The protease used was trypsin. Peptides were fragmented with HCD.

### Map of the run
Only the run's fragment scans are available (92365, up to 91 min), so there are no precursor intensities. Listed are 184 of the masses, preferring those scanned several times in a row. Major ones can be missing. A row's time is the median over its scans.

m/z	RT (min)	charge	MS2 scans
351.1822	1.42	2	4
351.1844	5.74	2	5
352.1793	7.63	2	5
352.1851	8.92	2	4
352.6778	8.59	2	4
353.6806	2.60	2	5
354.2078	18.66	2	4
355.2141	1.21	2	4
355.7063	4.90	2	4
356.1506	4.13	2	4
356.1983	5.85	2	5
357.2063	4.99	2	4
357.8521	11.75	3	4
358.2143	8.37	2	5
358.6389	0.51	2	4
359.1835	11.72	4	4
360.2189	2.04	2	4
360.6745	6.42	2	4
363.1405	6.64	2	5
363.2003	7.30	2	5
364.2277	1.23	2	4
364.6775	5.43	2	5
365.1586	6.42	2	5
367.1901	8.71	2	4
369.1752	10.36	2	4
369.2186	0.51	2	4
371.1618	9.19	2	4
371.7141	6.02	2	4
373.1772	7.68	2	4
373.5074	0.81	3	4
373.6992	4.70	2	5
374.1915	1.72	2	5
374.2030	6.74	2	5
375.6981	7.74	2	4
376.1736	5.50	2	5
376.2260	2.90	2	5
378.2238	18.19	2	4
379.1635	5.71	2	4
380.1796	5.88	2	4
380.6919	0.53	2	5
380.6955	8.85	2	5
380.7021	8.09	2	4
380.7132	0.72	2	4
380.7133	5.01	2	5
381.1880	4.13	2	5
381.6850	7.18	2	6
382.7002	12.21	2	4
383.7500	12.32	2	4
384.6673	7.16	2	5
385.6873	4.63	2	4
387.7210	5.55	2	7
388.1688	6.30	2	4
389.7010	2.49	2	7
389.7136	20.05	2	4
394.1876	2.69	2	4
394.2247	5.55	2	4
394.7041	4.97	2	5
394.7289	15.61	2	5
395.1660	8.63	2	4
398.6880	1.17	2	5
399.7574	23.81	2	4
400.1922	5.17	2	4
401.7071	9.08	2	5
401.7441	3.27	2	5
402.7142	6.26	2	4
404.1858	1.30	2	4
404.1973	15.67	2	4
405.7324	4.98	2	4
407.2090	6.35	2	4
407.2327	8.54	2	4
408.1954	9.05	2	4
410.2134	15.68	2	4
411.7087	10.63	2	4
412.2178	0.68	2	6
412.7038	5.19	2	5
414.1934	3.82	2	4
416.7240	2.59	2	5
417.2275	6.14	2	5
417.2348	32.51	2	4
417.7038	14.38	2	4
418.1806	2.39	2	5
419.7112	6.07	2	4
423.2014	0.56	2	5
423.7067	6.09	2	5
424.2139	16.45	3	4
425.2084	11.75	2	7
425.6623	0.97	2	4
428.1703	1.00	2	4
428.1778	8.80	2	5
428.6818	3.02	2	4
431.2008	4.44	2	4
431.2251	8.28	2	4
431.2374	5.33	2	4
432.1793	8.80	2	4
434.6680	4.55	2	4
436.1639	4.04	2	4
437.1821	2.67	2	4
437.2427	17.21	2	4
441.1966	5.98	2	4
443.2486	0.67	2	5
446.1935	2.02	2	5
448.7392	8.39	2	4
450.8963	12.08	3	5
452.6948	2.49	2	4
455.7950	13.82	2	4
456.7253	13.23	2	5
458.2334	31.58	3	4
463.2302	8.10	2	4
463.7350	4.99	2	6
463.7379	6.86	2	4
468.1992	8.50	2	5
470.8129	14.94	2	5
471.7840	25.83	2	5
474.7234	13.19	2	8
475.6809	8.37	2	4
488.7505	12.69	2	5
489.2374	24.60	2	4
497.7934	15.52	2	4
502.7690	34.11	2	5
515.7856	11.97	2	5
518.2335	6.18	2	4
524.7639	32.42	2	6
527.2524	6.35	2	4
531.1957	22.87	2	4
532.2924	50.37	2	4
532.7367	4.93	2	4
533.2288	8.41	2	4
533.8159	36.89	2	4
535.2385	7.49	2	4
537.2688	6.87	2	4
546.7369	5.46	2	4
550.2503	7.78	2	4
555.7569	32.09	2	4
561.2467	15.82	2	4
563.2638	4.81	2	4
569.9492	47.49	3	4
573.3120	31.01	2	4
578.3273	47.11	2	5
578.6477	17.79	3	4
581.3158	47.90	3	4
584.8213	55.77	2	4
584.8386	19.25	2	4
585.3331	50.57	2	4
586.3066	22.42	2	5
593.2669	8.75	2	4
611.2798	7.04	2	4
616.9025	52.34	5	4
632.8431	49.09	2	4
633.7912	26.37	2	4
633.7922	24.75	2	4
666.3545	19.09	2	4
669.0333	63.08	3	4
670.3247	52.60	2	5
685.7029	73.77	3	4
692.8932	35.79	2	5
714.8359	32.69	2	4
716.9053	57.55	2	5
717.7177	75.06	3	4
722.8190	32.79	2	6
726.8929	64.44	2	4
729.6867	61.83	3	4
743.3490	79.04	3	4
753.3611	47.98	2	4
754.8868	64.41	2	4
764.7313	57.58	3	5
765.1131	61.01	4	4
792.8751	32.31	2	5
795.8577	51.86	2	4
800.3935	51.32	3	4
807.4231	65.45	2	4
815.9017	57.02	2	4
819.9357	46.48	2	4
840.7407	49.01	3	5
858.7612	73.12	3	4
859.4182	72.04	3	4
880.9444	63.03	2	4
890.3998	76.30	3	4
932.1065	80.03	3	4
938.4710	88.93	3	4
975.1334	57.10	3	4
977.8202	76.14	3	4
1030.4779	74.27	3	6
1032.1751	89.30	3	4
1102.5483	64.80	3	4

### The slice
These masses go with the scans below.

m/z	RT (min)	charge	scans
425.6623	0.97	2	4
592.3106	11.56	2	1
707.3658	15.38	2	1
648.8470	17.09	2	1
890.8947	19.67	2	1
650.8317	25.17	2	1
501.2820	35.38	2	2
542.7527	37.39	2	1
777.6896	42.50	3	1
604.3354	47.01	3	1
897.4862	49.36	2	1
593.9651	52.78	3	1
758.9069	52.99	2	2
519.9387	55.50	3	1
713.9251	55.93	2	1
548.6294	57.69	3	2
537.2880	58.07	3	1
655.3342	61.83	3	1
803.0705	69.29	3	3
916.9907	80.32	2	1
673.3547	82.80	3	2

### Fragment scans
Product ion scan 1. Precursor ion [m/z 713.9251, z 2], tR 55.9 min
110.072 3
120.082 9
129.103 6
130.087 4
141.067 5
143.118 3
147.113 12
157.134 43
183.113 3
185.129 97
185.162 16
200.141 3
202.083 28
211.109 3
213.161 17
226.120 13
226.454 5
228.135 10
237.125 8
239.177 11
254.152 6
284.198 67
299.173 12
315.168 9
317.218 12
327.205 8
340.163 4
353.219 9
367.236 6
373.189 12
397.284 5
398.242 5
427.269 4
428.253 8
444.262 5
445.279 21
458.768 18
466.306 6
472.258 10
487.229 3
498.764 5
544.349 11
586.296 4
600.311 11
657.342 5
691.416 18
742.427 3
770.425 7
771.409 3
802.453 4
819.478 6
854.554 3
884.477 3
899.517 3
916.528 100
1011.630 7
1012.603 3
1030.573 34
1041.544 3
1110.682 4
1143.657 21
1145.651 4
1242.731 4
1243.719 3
Interpretation: ALVLNPQFVQGIK
Match probability: 0.99
Peak identities: 916.528 -> y8, 185.129 -> b2, 284.198 -> b3, 157.134 -> a2, 1030.573 -> y9, 445.279 -> y4, 1143.657 -> y10, 691.416 -> y6, 458.768 -> y8++, 213.161 -> internal LV, 226.120 -> internal PQ, 373.189 -> internal PQF, 147.113 -> y1, 299.173 -> internal QGI, 317.218 -> y3, 544.349 -> y5, 228.135 -> internal LN, 472.258 -> internal PQFV, 120.082 -> F immonium, 428.253 -> y4-NH3, 327.205 -> internal VLN, 819.478 -> y7, 129.103 -> y1-H2O, 657.342 -> internal PQFVQG, 398.242 -> internal VQGI, 397.284 -> b4, 802.453 -> y7-NH3, 1242.731 -> y11, 130.087 -> y1-NH3, 427.269 -> y4-H2O, 340.163 -> internal NPQ, 487.229 -> internal NPQF, 200.141 -> internal LN-CO

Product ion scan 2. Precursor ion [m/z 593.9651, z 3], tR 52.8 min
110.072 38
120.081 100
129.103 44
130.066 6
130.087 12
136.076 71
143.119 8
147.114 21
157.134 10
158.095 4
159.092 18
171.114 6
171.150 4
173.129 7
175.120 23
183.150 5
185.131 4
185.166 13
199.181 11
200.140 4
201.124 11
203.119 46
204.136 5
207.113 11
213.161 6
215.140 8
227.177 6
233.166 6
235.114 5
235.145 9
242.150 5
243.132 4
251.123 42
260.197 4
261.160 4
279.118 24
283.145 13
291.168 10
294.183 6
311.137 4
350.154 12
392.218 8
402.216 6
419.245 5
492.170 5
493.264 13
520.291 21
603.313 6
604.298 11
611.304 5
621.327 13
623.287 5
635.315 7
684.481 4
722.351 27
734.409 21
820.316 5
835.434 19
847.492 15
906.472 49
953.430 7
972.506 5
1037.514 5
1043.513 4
Interpretation: FYSGDSYIILQTTSGK
Match probability: 0.99
Peak identities: 120.081 -> F immonium, 136.076 -> Y immonium, 129.103 -> y1-H2O, 147.114 -> y1, 734.409 -> y7, 847.492 -> y8, 621.327 -> y6, 493.264 -> y5, 283.145 -> a2, 130.087 -> y1-NH3, 604.298 -> y6-NH3, 291.168 -> y3, 392.218 -> y4, 603.313 -> y6-H2O, 204.136 -> y2, 820.316 -> b7, 311.137 -> b2

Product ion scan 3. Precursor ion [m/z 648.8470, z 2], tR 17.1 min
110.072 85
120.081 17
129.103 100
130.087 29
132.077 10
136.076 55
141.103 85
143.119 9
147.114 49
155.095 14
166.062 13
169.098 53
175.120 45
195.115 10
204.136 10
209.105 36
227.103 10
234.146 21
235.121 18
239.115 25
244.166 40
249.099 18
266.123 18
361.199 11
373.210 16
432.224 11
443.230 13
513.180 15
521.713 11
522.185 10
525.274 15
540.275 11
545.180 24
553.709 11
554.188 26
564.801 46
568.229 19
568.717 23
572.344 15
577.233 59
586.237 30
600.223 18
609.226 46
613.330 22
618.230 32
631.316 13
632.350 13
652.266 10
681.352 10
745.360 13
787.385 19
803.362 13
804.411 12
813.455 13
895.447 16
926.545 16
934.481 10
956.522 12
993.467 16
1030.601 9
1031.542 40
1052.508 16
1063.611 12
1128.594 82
Interpretation: APPPSTSSPAGISK
Match probability: 0.90
Peak identities: 129.103 -> y1-H2O, 141.103 -> a2, 1128.594 -> y12, 169.098 -> b2, 147.114 -> y1, 564.801 -> y12++, 1031.542 -> y11, 130.087 -> y1-NH3, 613.330 -> y13++, 234.146 -> y2, 572.344 -> y6, 432.224 -> b5-H2O, 934.481 -> y10

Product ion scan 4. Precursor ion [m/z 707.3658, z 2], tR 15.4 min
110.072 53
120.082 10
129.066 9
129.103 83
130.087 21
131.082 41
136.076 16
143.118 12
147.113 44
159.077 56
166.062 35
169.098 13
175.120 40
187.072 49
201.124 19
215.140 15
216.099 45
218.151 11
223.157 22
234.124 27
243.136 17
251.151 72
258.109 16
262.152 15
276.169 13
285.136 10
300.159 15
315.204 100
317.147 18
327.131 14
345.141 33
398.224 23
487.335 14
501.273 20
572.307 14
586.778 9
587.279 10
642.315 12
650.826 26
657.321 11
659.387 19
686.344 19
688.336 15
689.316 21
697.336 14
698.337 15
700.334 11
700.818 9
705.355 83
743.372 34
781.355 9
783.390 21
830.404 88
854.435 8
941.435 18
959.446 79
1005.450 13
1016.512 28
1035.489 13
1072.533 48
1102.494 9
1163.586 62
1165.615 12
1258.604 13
Interpretation: LHFNQDGDAIRK
Match probability: 0.99
Peak identities: 129.103 -> y1-H2O, 251.151 -> b2, 1163.586 -> y10, 110.072 -> H immonium, 147.113 -> y1, 1016.512 -> y9, 650.826 -> y11++, 398.224 -> b3, 223.157 -> a2, 130.087 -> y1-NH3, 659.387 -> y6, 300.159 -> internal DAI, 487.335 -> y4, 642.315 -> y11-NH3++, 120.082 -> F immonium

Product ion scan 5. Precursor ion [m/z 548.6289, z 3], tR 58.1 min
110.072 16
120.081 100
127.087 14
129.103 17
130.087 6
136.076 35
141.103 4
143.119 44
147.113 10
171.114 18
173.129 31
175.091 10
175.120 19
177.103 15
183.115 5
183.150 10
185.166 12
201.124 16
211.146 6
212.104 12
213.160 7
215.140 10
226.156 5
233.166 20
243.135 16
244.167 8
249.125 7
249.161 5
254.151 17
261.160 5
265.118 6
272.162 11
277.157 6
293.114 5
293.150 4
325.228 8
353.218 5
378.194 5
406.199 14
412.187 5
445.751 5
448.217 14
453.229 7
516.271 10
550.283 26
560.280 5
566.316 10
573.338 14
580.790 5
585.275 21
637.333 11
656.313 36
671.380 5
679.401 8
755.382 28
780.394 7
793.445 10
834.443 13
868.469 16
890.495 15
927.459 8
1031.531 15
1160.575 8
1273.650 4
Interpretation: SLAVIEYLVAHGSER
Match probability: 0.80
Not ruled out: GLTVLEYLVAHGSER - 0.10
The evidence is split between these peptides.
Peak identities under the best match: 656.313 -> y6, 136.076 -> Y immonium, 173.129 -> a2, 755.382 -> y7, 585.275 -> y5, 175.120 -> y1, 254.151 -> b3-H2O, 110.072 -> H immonium, 868.469 -> y8, 201.124 -> b2, 1031.531 -> y9, 448.217 -> y4, 406.199 -> internal IEY, 272.162 -> b3, 637.333 -> y11++, 516.271 -> y9++, 1160.575 -> y10, 244.167 -> a3, 353.218 -> b4-H2O, 580.790 -> y10++, 378.194 -> y7++, 183.115 -> b2-H2O, 1273.650 -> y11

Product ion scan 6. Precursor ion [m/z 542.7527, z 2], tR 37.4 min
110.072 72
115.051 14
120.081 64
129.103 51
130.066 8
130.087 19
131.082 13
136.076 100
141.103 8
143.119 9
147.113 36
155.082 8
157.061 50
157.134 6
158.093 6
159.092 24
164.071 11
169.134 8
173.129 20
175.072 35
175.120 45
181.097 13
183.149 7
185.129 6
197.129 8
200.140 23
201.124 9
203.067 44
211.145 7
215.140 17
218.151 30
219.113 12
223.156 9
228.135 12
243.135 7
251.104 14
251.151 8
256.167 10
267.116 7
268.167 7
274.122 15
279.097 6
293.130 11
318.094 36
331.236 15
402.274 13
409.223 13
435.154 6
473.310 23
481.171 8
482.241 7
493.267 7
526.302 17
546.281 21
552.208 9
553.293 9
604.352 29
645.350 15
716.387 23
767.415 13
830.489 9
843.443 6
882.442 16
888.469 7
Interpretation: SDDYMAALAK
Match probability: 0.99
Peak identities: 136.076 -> Y immonium, 129.103 -> y1-H2O, 203.067 -> b2, 318.094 -> b3, 147.113 -> y1, 175.072 -> a2, 218.151 -> y2, 604.352 -> y6, 473.310 -> y5, 200.140 -> y2-H2O, 130.087 -> y1-NH3, 882.442 -> y8, 331.236 -> y3, 274.122 -> internal MAA, 767.415 -> y7, 402.274 -> y4, 256.167 -> internal AAL, 201.124 -> y2-NH3

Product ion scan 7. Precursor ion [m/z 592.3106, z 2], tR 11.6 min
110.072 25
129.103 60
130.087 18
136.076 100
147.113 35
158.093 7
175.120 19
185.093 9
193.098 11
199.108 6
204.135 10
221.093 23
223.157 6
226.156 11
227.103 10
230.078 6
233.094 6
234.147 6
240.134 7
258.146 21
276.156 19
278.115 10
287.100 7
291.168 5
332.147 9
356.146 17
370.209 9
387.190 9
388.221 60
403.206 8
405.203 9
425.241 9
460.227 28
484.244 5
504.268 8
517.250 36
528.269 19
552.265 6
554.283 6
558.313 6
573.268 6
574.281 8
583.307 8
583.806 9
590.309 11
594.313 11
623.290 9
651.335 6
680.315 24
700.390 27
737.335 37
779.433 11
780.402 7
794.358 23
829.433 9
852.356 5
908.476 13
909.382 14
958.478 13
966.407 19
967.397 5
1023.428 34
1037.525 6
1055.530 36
Interpretation: KPEEPVVEEK
Match probability: 0.90
Peak identities: 129.103 -> y1-H2O, 1055.530 -> y9, 147.113 -> y1, 700.390 -> y6, 258.146 -> y2-H2O, 528.269 -> y9++, 276.156 -> y2, 130.087 -> y1-NH3, 356.146 -> internal PEE, 958.478 -> y8, 908.476 -> b8, 226.156 -> b2, 779.433 -> b7, 829.433 -> y7, 425.241 -> internal EPVV, 387.190 -> y3-H2O, 583.806 -> prec-NH3++, 405.203 -> y3, 504.268 -> y4, 583.307 -> prec-H2O++, 1037.525 -> b9, 552.265 -> internal PEEPV, 651.335 -> internal PEEPVV, 554.283 -> internal PVVEE, 484.244 -> b4

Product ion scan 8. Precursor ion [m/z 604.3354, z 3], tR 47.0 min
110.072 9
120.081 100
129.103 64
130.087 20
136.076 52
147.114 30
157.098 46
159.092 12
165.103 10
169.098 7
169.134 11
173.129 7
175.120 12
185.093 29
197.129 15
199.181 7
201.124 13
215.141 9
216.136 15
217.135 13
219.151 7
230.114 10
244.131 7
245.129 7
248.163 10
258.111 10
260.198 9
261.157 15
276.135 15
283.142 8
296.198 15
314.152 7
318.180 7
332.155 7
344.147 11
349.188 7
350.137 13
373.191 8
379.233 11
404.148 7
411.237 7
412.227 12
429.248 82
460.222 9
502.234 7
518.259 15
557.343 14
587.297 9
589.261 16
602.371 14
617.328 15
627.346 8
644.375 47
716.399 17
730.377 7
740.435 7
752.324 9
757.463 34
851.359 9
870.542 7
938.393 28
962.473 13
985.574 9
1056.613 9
Interpretation: ITVITQGADPVVVAENGK
Match probability: 0.90
Peak identities: 129.103 -> y1-H2O, 147.114 -> y1, 130.087 -> y1-NH3, 716.399 -> y7, 197.129 -> b2-H2O, 296.198 -> b3-H2O, 518.259 -> y5, 617.328 -> y6, 215.141 -> b2, 318.180 -> y3
Apparently also in the isolation window: SPFQEYADILSKPANK, 3+, precursor 603.31. Ions: 185.093 -> b2, 261.157 -> y2, 429.248 -> y4, 460.222 -> b4, 557.343 -> y5, 589.261 -> b5, 644.375 -> y6, 752.324 -> b6, 757.463 -> y7, 870.542 -> y8, 938.393 -> b8, 985.574 -> y9, 1056.613 -> y10

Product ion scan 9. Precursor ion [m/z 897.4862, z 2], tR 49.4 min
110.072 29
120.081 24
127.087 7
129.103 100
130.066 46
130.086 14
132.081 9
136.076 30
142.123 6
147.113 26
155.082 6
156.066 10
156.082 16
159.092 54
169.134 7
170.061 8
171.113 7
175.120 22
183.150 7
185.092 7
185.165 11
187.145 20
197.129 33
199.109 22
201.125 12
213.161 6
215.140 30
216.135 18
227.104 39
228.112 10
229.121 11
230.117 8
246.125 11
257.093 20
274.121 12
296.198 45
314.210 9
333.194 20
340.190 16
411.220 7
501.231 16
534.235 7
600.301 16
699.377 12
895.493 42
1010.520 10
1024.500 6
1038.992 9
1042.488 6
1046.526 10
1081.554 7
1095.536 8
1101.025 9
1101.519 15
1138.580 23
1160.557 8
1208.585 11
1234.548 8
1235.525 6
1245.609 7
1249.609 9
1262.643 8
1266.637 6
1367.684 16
Against scan 8, this peptide measures about 17.03 Da lighter. Shared peaks include scan 8's b2 and y1. Moved by the same mass: scan 8's y5 to 501.231, y6 to 600.301, y7 to 699.377.
Interpretation: ITVITQGADPVVVAEN(-17.03)GK
Match probability: 0.70
Peak identities: 129.103 -> y1-H2O, 296.198 -> b3-H2O, 895.493 -> y9, 197.129 -> b2-H2O, 215.140 -> b2, 147.113 -> y1, 1138.580 -> y12, 187.145 -> a2, 501.231 -> y5, 600.301 -> y6, 1367.684 -> y14, 130.086 -> y1-NH3, 699.377 -> y7, 1010.520 -> y10, 314.210 -> b3, 1249.609 -> y13-NH3, 1081.554 -> y11, 1266.637 -> y13

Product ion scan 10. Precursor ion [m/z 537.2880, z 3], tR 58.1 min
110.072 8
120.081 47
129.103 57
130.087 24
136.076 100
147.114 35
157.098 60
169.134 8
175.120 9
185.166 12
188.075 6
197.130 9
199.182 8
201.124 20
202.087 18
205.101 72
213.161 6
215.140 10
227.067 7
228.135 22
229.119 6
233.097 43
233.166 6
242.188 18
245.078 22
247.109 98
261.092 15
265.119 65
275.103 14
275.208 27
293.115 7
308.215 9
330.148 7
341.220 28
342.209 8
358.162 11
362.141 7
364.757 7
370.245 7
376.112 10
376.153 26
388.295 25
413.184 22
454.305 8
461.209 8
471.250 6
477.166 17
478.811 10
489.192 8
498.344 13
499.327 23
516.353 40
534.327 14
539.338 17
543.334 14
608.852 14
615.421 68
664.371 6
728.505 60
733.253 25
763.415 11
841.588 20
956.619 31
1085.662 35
Interpretation: EYTMEDILVQLKK
Match probability: 0.99
Peak identities: 136.076 -> Y immonium, 205.101 -> internal TM-CO, 615.421 -> y5, 265.119 -> a2, 728.505 -> y6, 129.103 -> y1-H2O, 233.097 -> internal TM, 516.353 -> y4, 147.114 -> y1, 1085.662 -> y9, 956.619 -> y8, 341.220 -> internal LVQ, 275.208 -> y2, 376.153 -> b3-H2O, 388.295 -> y3, 130.087 -> y1-NH3, 499.327 -> y4-NH3, 228.135 -> internal VQ, 245.078 -> internal ED, 201.124 -> internal DI-CO, 841.588 -> y7, 242.188 -> internal LK, 477.166 -> internal TMED, 261.092 -> internal ME, 608.852 -> y10++, 534.327 -> y9-H2O++, 275.103 -> b2-H2O, 543.334 -> y9++, 498.344 -> y4-H2O, 185.166 -> internal LV-CO, 358.162 -> internal EDI, 478.811 -> y8++, 308.215 -> y5++, 454.305 -> internal ILVQ, 293.115 -> b2, 370.245 -> internal QLK, 364.757 -> y6++, 362.141 -> internal TME, 227.067 -> internal ED-H2O, 229.119 -> internal DI, 471.250 -> internal EDIL, 213.161 -> internal LV

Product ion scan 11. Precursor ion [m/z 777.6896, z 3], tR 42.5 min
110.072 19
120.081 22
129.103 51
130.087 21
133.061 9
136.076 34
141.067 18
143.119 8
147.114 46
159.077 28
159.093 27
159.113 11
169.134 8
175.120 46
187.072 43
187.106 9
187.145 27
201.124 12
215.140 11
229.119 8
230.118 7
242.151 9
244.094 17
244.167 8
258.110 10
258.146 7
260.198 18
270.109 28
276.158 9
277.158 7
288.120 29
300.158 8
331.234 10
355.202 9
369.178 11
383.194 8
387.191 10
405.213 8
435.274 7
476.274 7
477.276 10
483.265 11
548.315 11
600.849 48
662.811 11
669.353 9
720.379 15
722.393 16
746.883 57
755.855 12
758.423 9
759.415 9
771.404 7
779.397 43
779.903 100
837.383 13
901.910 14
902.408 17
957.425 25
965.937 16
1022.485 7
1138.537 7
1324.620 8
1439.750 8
Interpretation: no peptide assigned

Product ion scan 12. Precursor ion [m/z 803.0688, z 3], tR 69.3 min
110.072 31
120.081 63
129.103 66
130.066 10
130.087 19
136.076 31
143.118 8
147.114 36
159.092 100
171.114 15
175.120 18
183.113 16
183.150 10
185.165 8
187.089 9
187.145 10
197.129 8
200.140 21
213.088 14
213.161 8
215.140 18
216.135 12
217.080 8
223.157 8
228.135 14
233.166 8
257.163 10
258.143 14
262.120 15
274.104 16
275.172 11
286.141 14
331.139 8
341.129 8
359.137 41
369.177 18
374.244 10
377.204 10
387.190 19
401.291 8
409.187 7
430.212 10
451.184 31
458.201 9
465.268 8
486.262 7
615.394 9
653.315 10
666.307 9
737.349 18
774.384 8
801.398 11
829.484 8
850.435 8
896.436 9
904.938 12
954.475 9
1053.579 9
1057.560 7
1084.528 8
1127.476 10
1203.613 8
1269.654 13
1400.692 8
Interpretation: IGDTLVFNFMTDSHDVLQVQK
Match probability: 0.99
Peak identities: 129.103 -> y1-H2O, 120.081 -> F immonium, 147.114 -> y1, 110.072 -> H immonium, 387.190 -> b4, 130.087 -> y1-NH3, 369.177 -> b4-H2O, 274.104 -> internal GDT, 171.114 -> b2, 286.141 -> b3, 258.143 -> a3, 1269.654 -> y11, 904.938 -> y15++, 275.172 -> y2, 374.244 -> y3, 257.163 -> y2-H2O, 1053.579 -> y9, 954.475 -> y16++, 896.436 -> y15-NH3++, 1400.692 -> y12, 774.384 -> y13++, 143.118 -> a2, 829.484 -> y7, 409.187 -> internal FNF

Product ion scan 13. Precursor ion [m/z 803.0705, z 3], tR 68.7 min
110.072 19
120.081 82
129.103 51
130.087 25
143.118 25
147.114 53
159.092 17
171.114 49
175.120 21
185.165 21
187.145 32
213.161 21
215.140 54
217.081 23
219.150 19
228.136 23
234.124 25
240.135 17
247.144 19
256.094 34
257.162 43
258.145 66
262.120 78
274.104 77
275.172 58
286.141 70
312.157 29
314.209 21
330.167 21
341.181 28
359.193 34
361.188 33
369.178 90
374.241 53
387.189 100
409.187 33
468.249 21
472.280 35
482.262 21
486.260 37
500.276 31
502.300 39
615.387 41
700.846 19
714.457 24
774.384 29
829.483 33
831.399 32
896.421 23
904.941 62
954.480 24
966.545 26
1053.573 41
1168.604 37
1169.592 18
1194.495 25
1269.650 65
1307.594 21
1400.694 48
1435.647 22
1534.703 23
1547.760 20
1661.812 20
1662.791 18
Same precursor as scan 12. Recurring here: that scan's y3, y7, y9, y11, y12, y13++, y15++ and y16++.
Interpretation: IGDTLVFNFMTDSHDVLQVQK
Match probability: 0.99
Peak identities: 387.189 -> b4, 369.178 -> b4-H2O, 120.081 -> F immonium, 262.120 -> internal FN, 274.104 -> internal GDT, 286.141 -> b3, 258.145 -> a3, 1269.650 -> y11, 904.941 -> y15++, 275.172 -> y2, 215.140 -> internal TL, 147.114 -> y1, 374.241 -> y3, 129.103 -> y1-H2O, 171.114 -> b2, 1400.694 -> y12, 257.162 -> y2-H2O, 615.387 -> y5, 1053.573 -> y9, 502.300 -> y4, 1168.604 -> y10, 472.280 -> a5, 359.193 -> a4, 256.094 -> internal GDT-H2O, 409.187 -> internal FNF, 829.483 -> y7, 361.188 -> internal VFN, 187.145 -> internal TL-CO, 831.399 -> y14++, 500.276 -> b5, 774.384 -> y13++, 312.157 -> internal DTL-H2O, 966.545 -> y8, 234.124 -> internal FN-CO, 130.087 -> y1-NH3, 143.118 -> a2, 954.480 -> y16++, 714.457 -> y6, 228.136 -> internal QV, 896.421 -> y15-NH3++, 330.167 -> internal DTL, 314.209 -> internal TLV, 482.262 -> b5-H2O, 213.161 -> internal LV, 185.165 -> internal LV-CO, 1547.760 -> y13, 1661.812 -> y14, 247.144 -> internal VF, 219.150 -> internal VF-CO, 110.072 -> H immonium, 700.846 -> y12++

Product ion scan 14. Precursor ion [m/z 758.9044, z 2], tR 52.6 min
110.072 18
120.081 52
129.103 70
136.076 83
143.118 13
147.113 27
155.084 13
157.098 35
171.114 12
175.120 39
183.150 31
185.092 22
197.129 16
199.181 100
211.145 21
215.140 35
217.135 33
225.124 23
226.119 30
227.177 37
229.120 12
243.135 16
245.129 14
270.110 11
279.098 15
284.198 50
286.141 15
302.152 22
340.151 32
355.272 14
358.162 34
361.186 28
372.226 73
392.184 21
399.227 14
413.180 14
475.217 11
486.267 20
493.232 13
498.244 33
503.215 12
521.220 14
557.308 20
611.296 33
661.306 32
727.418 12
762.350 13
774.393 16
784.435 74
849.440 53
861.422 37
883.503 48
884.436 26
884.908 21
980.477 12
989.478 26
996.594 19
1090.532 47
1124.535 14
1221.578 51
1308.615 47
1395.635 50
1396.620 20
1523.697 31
Interpretation: ELDYLVGAVANPQK
Match probability: 0.99
Peak identities: 136.076 -> Y immonium, 784.435 -> y8, 372.226 -> y3, 129.103 -> y1-H2O, 883.503 -> y9, 215.140 -> a2, 358.162 -> b3, 340.151 -> b3-H2O, 147.113 -> y1, 225.124 -> b2-H2O, 392.184 -> internal LDY, 486.267 -> y4, 557.308 -> y5, 996.594 -> y10, 243.135 -> b2, 521.220 -> b4, 493.232 -> a4, 503.215 -> b4-H2O, 727.418 -> y7

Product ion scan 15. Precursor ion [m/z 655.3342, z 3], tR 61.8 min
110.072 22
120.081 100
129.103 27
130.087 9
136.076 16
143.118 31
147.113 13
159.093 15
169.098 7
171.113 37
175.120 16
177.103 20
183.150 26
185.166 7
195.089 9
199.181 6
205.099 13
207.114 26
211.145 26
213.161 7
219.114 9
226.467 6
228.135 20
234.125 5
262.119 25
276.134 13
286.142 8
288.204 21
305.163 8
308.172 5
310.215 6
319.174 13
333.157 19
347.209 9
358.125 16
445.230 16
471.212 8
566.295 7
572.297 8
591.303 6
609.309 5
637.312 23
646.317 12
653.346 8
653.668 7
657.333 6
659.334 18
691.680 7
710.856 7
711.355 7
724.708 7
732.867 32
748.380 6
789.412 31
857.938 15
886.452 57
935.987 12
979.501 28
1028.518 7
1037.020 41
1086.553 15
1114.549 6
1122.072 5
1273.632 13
Interpretation: SFPLVFPDSWKQEDLR
Match probability: 0.90
Peak identities: 120.081 -> F immonium, 886.452 -> b15-H2O++, 207.114 -> a2, 637.312 -> y10++, 288.204 -> y2, 175.120 -> y1, 159.093 -> W immonium, 1273.632 -> y10, 711.355 -> y11++ isotope, 710.856 -> y11++, 310.215 -> internal PLV

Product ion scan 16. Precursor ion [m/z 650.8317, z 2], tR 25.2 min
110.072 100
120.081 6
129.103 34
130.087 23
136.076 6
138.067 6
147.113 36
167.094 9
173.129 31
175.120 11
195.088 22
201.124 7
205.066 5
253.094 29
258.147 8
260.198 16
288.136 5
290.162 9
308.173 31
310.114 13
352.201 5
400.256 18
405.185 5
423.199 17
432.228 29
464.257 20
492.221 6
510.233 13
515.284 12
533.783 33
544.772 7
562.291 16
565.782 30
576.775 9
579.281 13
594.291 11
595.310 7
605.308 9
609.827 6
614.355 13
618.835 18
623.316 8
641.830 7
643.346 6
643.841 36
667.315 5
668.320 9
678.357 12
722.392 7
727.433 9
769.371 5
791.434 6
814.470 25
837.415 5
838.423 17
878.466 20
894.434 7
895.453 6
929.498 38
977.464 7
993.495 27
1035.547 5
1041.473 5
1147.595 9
Interpretation: LGHDSLVDGM(+15.99)LK
Match probability: 0.99
Peak identities: 110.072 -> H immonium, 929.498 -> y9-CH4SO, 147.113 -> y1, 129.103 -> y1-H2O, 533.783 -> y10-CH4SO++, 173.129 -> internal SL-CO, 308.173 -> b3, 565.782 -> y10++, 253.094 -> internal HD, 993.495 -> y9, 814.470 -> y8-CH4SO, 130.087 -> y1-NH3, 195.088 -> internal GH, 464.257 -> y4, 878.466 -> y8, 400.256 -> y4-CH4SO, 618.835 -> prec-CH4SO++, 423.199 -> b4, 260.198 -> y2, 562.291 -> y11-CH4SO++, 510.233 -> b5, 579.281 -> y5, 614.355 -> y6-CH4SO, 310.114 -> internal GHD, 515.284 -> y5-CH4SO, 678.357 -> y6, 594.291 -> y11++, 727.433 -> y7-CH4SO, 167.094 -> internal GH-CO, 290.162 -> b3-H2O, 605.308 -> b6-H2O, 623.316 -> b6, 641.830 -> prec-H2O++, 894.434 -> b9, 201.124 -> internal SL, 722.392 -> b7, 791.434 -> y7, 492.221 -> b5-H2O, 205.066 -> internal GM(+15.99), 837.415 -> b8, 1041.473 -> b10, 405.185 -> b4-H2O

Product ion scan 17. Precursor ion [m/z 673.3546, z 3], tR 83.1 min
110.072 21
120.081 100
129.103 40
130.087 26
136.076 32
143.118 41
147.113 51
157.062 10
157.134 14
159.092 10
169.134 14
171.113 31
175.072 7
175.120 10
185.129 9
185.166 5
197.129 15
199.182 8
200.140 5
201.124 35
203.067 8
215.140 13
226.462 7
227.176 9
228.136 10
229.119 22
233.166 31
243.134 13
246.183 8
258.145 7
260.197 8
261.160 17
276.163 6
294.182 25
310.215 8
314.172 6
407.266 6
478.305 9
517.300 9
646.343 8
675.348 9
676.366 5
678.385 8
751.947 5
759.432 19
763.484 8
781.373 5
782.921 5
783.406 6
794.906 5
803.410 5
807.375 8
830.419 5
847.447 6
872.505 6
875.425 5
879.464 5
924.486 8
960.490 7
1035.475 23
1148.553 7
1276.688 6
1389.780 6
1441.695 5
Interpretation: no confident match

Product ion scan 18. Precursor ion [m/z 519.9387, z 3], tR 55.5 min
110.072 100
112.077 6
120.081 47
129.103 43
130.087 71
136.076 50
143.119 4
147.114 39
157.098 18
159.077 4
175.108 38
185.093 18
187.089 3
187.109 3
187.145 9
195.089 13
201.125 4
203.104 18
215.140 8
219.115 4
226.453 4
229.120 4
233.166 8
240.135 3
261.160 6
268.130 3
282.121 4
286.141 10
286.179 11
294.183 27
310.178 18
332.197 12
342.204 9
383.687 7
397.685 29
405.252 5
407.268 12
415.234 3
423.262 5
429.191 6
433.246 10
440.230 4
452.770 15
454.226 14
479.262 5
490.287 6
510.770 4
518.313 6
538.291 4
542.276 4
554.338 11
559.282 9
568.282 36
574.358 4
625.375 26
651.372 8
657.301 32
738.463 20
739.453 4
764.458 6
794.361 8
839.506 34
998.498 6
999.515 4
Interpretation: HGSFLDHLIDIYK
Match probability: 0.99
Peak identities: 110.072 -> H immonium, 130.087 -> y1-NH3, 136.076 -> Y immonium, 120.081 -> F immonium, 129.103 -> y1-H2O, 147.114 -> y1, 568.282 -> b10++, 657.301 -> b6, 397.685 -> b7++, 310.178 -> y2, 454.226 -> b8++, 195.089 -> b2, 559.282 -> b10-H2O++, 342.204 -> internal LID, 233.166 -> internal FL-CO, 651.372 -> y5, 794.361 -> b7, 764.458 -> y6, 429.191 -> b4, 261.160 -> internal FL, 405.252 -> y3-H2O, 479.262 -> internal LDHL, 423.262 -> y3, 201.125 -> internal LD-CO, 282.121 -> b3, 538.291 -> y4, 229.120 -> internal LD, 542.276 -> b5, 999.515 -> y8-NH3, 510.770 -> b9++

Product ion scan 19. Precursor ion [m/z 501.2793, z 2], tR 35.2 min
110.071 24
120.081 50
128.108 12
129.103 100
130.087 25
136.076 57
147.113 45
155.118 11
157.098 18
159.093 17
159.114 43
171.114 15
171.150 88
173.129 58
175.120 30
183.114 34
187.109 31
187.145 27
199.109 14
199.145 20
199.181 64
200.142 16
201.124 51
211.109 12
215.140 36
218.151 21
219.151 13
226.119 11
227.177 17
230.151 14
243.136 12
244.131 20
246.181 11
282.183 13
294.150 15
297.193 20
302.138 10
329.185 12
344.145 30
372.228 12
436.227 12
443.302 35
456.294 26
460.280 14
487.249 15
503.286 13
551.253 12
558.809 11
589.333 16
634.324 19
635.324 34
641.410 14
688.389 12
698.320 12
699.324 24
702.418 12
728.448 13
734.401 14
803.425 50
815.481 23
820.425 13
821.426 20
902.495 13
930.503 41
Interpretation: VVDDILEAK
Match probability: 0.99
Peak identities: 129.103 -> y1-H2O, 171.150 -> a2, 201.124 -> y2-NH3, 803.425 -> y7, 147.113 -> y1, 344.145 -> internal DDI, 130.087 -> y1-NH3, 218.151 -> y2, 199.145 -> b2, 200.142 -> y2-H2O, 460.280 -> y4, 902.495 -> y8, 688.389 -> y6, 329.185 -> y3-H2O
Apparently also in the isolation window: IIGVSVDSSGKPALR, 3+, precursor 500.29. Ions: 175.120 -> y1, 227.177 -> b2, 456.294 -> y4, 641.410 -> y6, 728.448 -> y7, 815.481 -> y8, 930.503 -> y9

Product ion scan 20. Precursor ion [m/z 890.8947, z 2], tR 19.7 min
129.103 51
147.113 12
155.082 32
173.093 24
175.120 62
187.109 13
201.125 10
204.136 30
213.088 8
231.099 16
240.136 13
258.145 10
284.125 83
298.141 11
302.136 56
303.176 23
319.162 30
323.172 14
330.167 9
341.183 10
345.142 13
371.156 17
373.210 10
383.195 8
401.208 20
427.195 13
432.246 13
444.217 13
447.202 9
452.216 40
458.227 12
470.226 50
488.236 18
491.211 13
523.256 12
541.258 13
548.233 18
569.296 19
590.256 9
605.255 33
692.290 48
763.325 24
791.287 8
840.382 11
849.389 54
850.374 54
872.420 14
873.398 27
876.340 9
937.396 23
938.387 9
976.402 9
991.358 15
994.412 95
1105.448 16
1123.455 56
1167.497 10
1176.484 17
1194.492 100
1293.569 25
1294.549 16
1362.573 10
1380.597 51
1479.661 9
Interpretation: ATEVSVAEGSSASGGGDN(+0.98)GK
Match probability: 0.99
Peak identities: 1194.492 -> y14, 994.412 -> y12, 284.125 -> b3-H2O, 302.136 -> b3, 1123.455 -> y13, 1380.597 -> y16, 129.103 -> y1-H2O, 470.226 -> b5-H2O, 692.290 -> y8, 605.255 -> y7, 155.082 -> b2-H2O, 319.162 -> y3, 204.136 -> y2, 1293.569 -> y15, 173.093 -> b2, 763.325 -> y9, 937.396 -> y11, 401.208 -> b4, 569.296 -> b6-H2O, 548.233 -> y6, 488.236 -> b5, 1176.484 -> y14-H2O, 1105.448 -> y13-H2O, 231.099 -> internal TE, 491.211 -> y5, 240.136 -> internal SVA-H2O, 345.142 -> internal AEGS, 187.109 -> y2-NH3, 147.113 -> y1, 373.210 -> a4, 258.145 -> internal SVA, 1362.573 -> y16-H2O, 330.167 -> internal TEV, 976.402 -> y12-H2O, 1479.661 -> y17, 383.195 -> b4-H2O, 213.088 -> internal TE-H2O

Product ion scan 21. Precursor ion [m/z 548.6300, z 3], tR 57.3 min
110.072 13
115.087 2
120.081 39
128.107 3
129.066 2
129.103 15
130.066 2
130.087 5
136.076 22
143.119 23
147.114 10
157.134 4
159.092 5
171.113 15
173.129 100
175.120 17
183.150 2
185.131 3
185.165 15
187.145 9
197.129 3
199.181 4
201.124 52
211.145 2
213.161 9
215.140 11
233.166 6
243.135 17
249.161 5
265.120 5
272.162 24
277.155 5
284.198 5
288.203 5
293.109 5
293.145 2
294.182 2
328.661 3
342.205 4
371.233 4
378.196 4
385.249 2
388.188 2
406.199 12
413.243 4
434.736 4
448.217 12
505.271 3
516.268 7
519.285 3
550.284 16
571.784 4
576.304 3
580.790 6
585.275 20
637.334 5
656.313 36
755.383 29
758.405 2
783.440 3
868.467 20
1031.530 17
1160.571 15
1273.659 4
Interpretation: SLAVIEYLVAHGSER
Match probability: 0.90
Peak identities: 173.129 -> a2, 201.124 -> b2, 656.313 -> y6, 755.383 -> y7, 272.162 -> b3, 143.119 -> internal AV-CO, 136.076 -> Y immonium, 868.467 -> y8, 585.275 -> y5, 243.135 -> internal IE, 175.120 -> y1, 1031.530 -> y9, 171.113 -> internal AV, 1160.571 -> y10, 185.165 -> internal VI-CO, 110.072 -> H immonium, 406.199 -> internal IEY, 448.217 -> y4, 215.140 -> internal IE-CO, 213.161 -> internal VI, 516.268 -> y9++, 580.790 -> y10++, 637.334 -> y11++, 284.198 -> internal LAV, 249.161 -> internal YL-CO, 277.155 -> internal YL, 378.196 -> y7++, 413.243 -> internal AVIE, 434.736 -> y8++, 157.134 -> internal LA-CO, 571.784 -> y10-H2O++, 1273.659 -> y11, 342.205 -> internal VIE, 371.233 -> b4, 505.271 -> internal VIEY, 185.131 -> internal LA, 328.661 -> y6++, 519.285 -> internal IEYL, 293.145 -> y5++, 758.405 -> b7-H2O, 388.188 -> internal IEY-H2O

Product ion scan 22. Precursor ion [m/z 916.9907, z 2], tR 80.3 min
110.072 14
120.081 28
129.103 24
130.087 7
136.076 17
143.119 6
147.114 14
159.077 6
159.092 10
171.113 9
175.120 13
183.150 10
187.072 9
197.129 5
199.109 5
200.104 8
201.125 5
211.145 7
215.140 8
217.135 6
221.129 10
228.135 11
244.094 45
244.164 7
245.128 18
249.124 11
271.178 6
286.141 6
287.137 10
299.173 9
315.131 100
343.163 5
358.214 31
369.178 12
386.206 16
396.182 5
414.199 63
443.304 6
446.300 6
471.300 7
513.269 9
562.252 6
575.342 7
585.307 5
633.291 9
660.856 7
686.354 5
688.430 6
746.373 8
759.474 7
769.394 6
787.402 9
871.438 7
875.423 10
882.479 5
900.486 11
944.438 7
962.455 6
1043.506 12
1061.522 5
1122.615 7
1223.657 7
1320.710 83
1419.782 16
Interpretation: DAGAVVPTSFEALESVIK
Match probability: 0.90
Peak identities: 315.131 -> b4, 1320.710 -> y12, 414.199 -> b5, 244.094 -> b3, 120.081 -> F immonium, 129.103 -> y1-H2O, 1419.782 -> y13, 386.206 -> a5, 147.114 -> y1, 228.135 -> internal GAV, 287.137 -> a4, 299.173 -> internal AGAV, 633.291 -> internal PTSFEA, 171.113 -> internal AV, 187.072 -> b2, 513.269 -> b6, 200.104 -> internal AGA, 660.856 -> y12++, 1223.657 -> y11, 130.087 -> y1-NH3, 1122.615 -> y10, 575.342 -> y5, 562.252 -> internal PTSFE, 446.300 -> y4, 688.430 -> y6, 159.077 -> a2, 286.141 -> internal PTS, 143.119 -> internal AV-CO, 199.109 -> internal PT, 197.129 -> internal VP

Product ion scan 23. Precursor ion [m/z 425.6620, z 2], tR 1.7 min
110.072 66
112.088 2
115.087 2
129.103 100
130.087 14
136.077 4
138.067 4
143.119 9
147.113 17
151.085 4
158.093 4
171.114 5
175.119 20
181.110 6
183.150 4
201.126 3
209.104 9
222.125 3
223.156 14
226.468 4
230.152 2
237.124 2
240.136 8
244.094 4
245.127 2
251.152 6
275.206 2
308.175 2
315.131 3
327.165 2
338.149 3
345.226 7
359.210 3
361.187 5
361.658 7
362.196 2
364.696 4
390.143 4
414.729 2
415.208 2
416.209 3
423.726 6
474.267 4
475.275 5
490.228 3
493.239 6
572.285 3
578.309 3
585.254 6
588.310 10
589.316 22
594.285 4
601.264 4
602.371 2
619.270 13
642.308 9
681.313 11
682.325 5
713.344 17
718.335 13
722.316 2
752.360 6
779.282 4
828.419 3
Interpretation: no peptide assigned

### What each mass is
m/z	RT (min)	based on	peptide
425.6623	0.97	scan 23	not assigned
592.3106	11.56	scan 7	KPEEPVVEEK
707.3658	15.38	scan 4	LHFNQDGDAIRK
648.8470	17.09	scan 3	APPPSTSSPAGISK
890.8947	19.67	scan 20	ATEVSVAEGSSASGGGDN(+0.98)GK
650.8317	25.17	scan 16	LGHDSLVDGM(+15.99)LK
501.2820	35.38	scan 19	VVDDILEAK
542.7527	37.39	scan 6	SDDYMAALAK
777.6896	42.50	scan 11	not assigned
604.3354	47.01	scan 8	ITVITQGADPVVVAENGK
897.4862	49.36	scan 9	ITVITQGADPVVVAEN(-17.03)GK (uncertain)
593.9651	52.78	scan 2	FYSGDSYIILQTTSGK
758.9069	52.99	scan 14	ELDYLVGAVANPQK
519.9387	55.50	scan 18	HGSFLDHLIDIYK
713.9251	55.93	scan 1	ALVLNPQFVQGIK
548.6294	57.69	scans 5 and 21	SLAVIEYLVAHGSER
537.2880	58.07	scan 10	EYTMEDILVQLKK
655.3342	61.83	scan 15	SFPLVFPDSWKQEDLR
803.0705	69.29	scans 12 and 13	IGDTLVFNFMTDSHDVLQVQK
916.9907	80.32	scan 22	DAGAVVPTSFEALESVIK
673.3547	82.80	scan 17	not assigned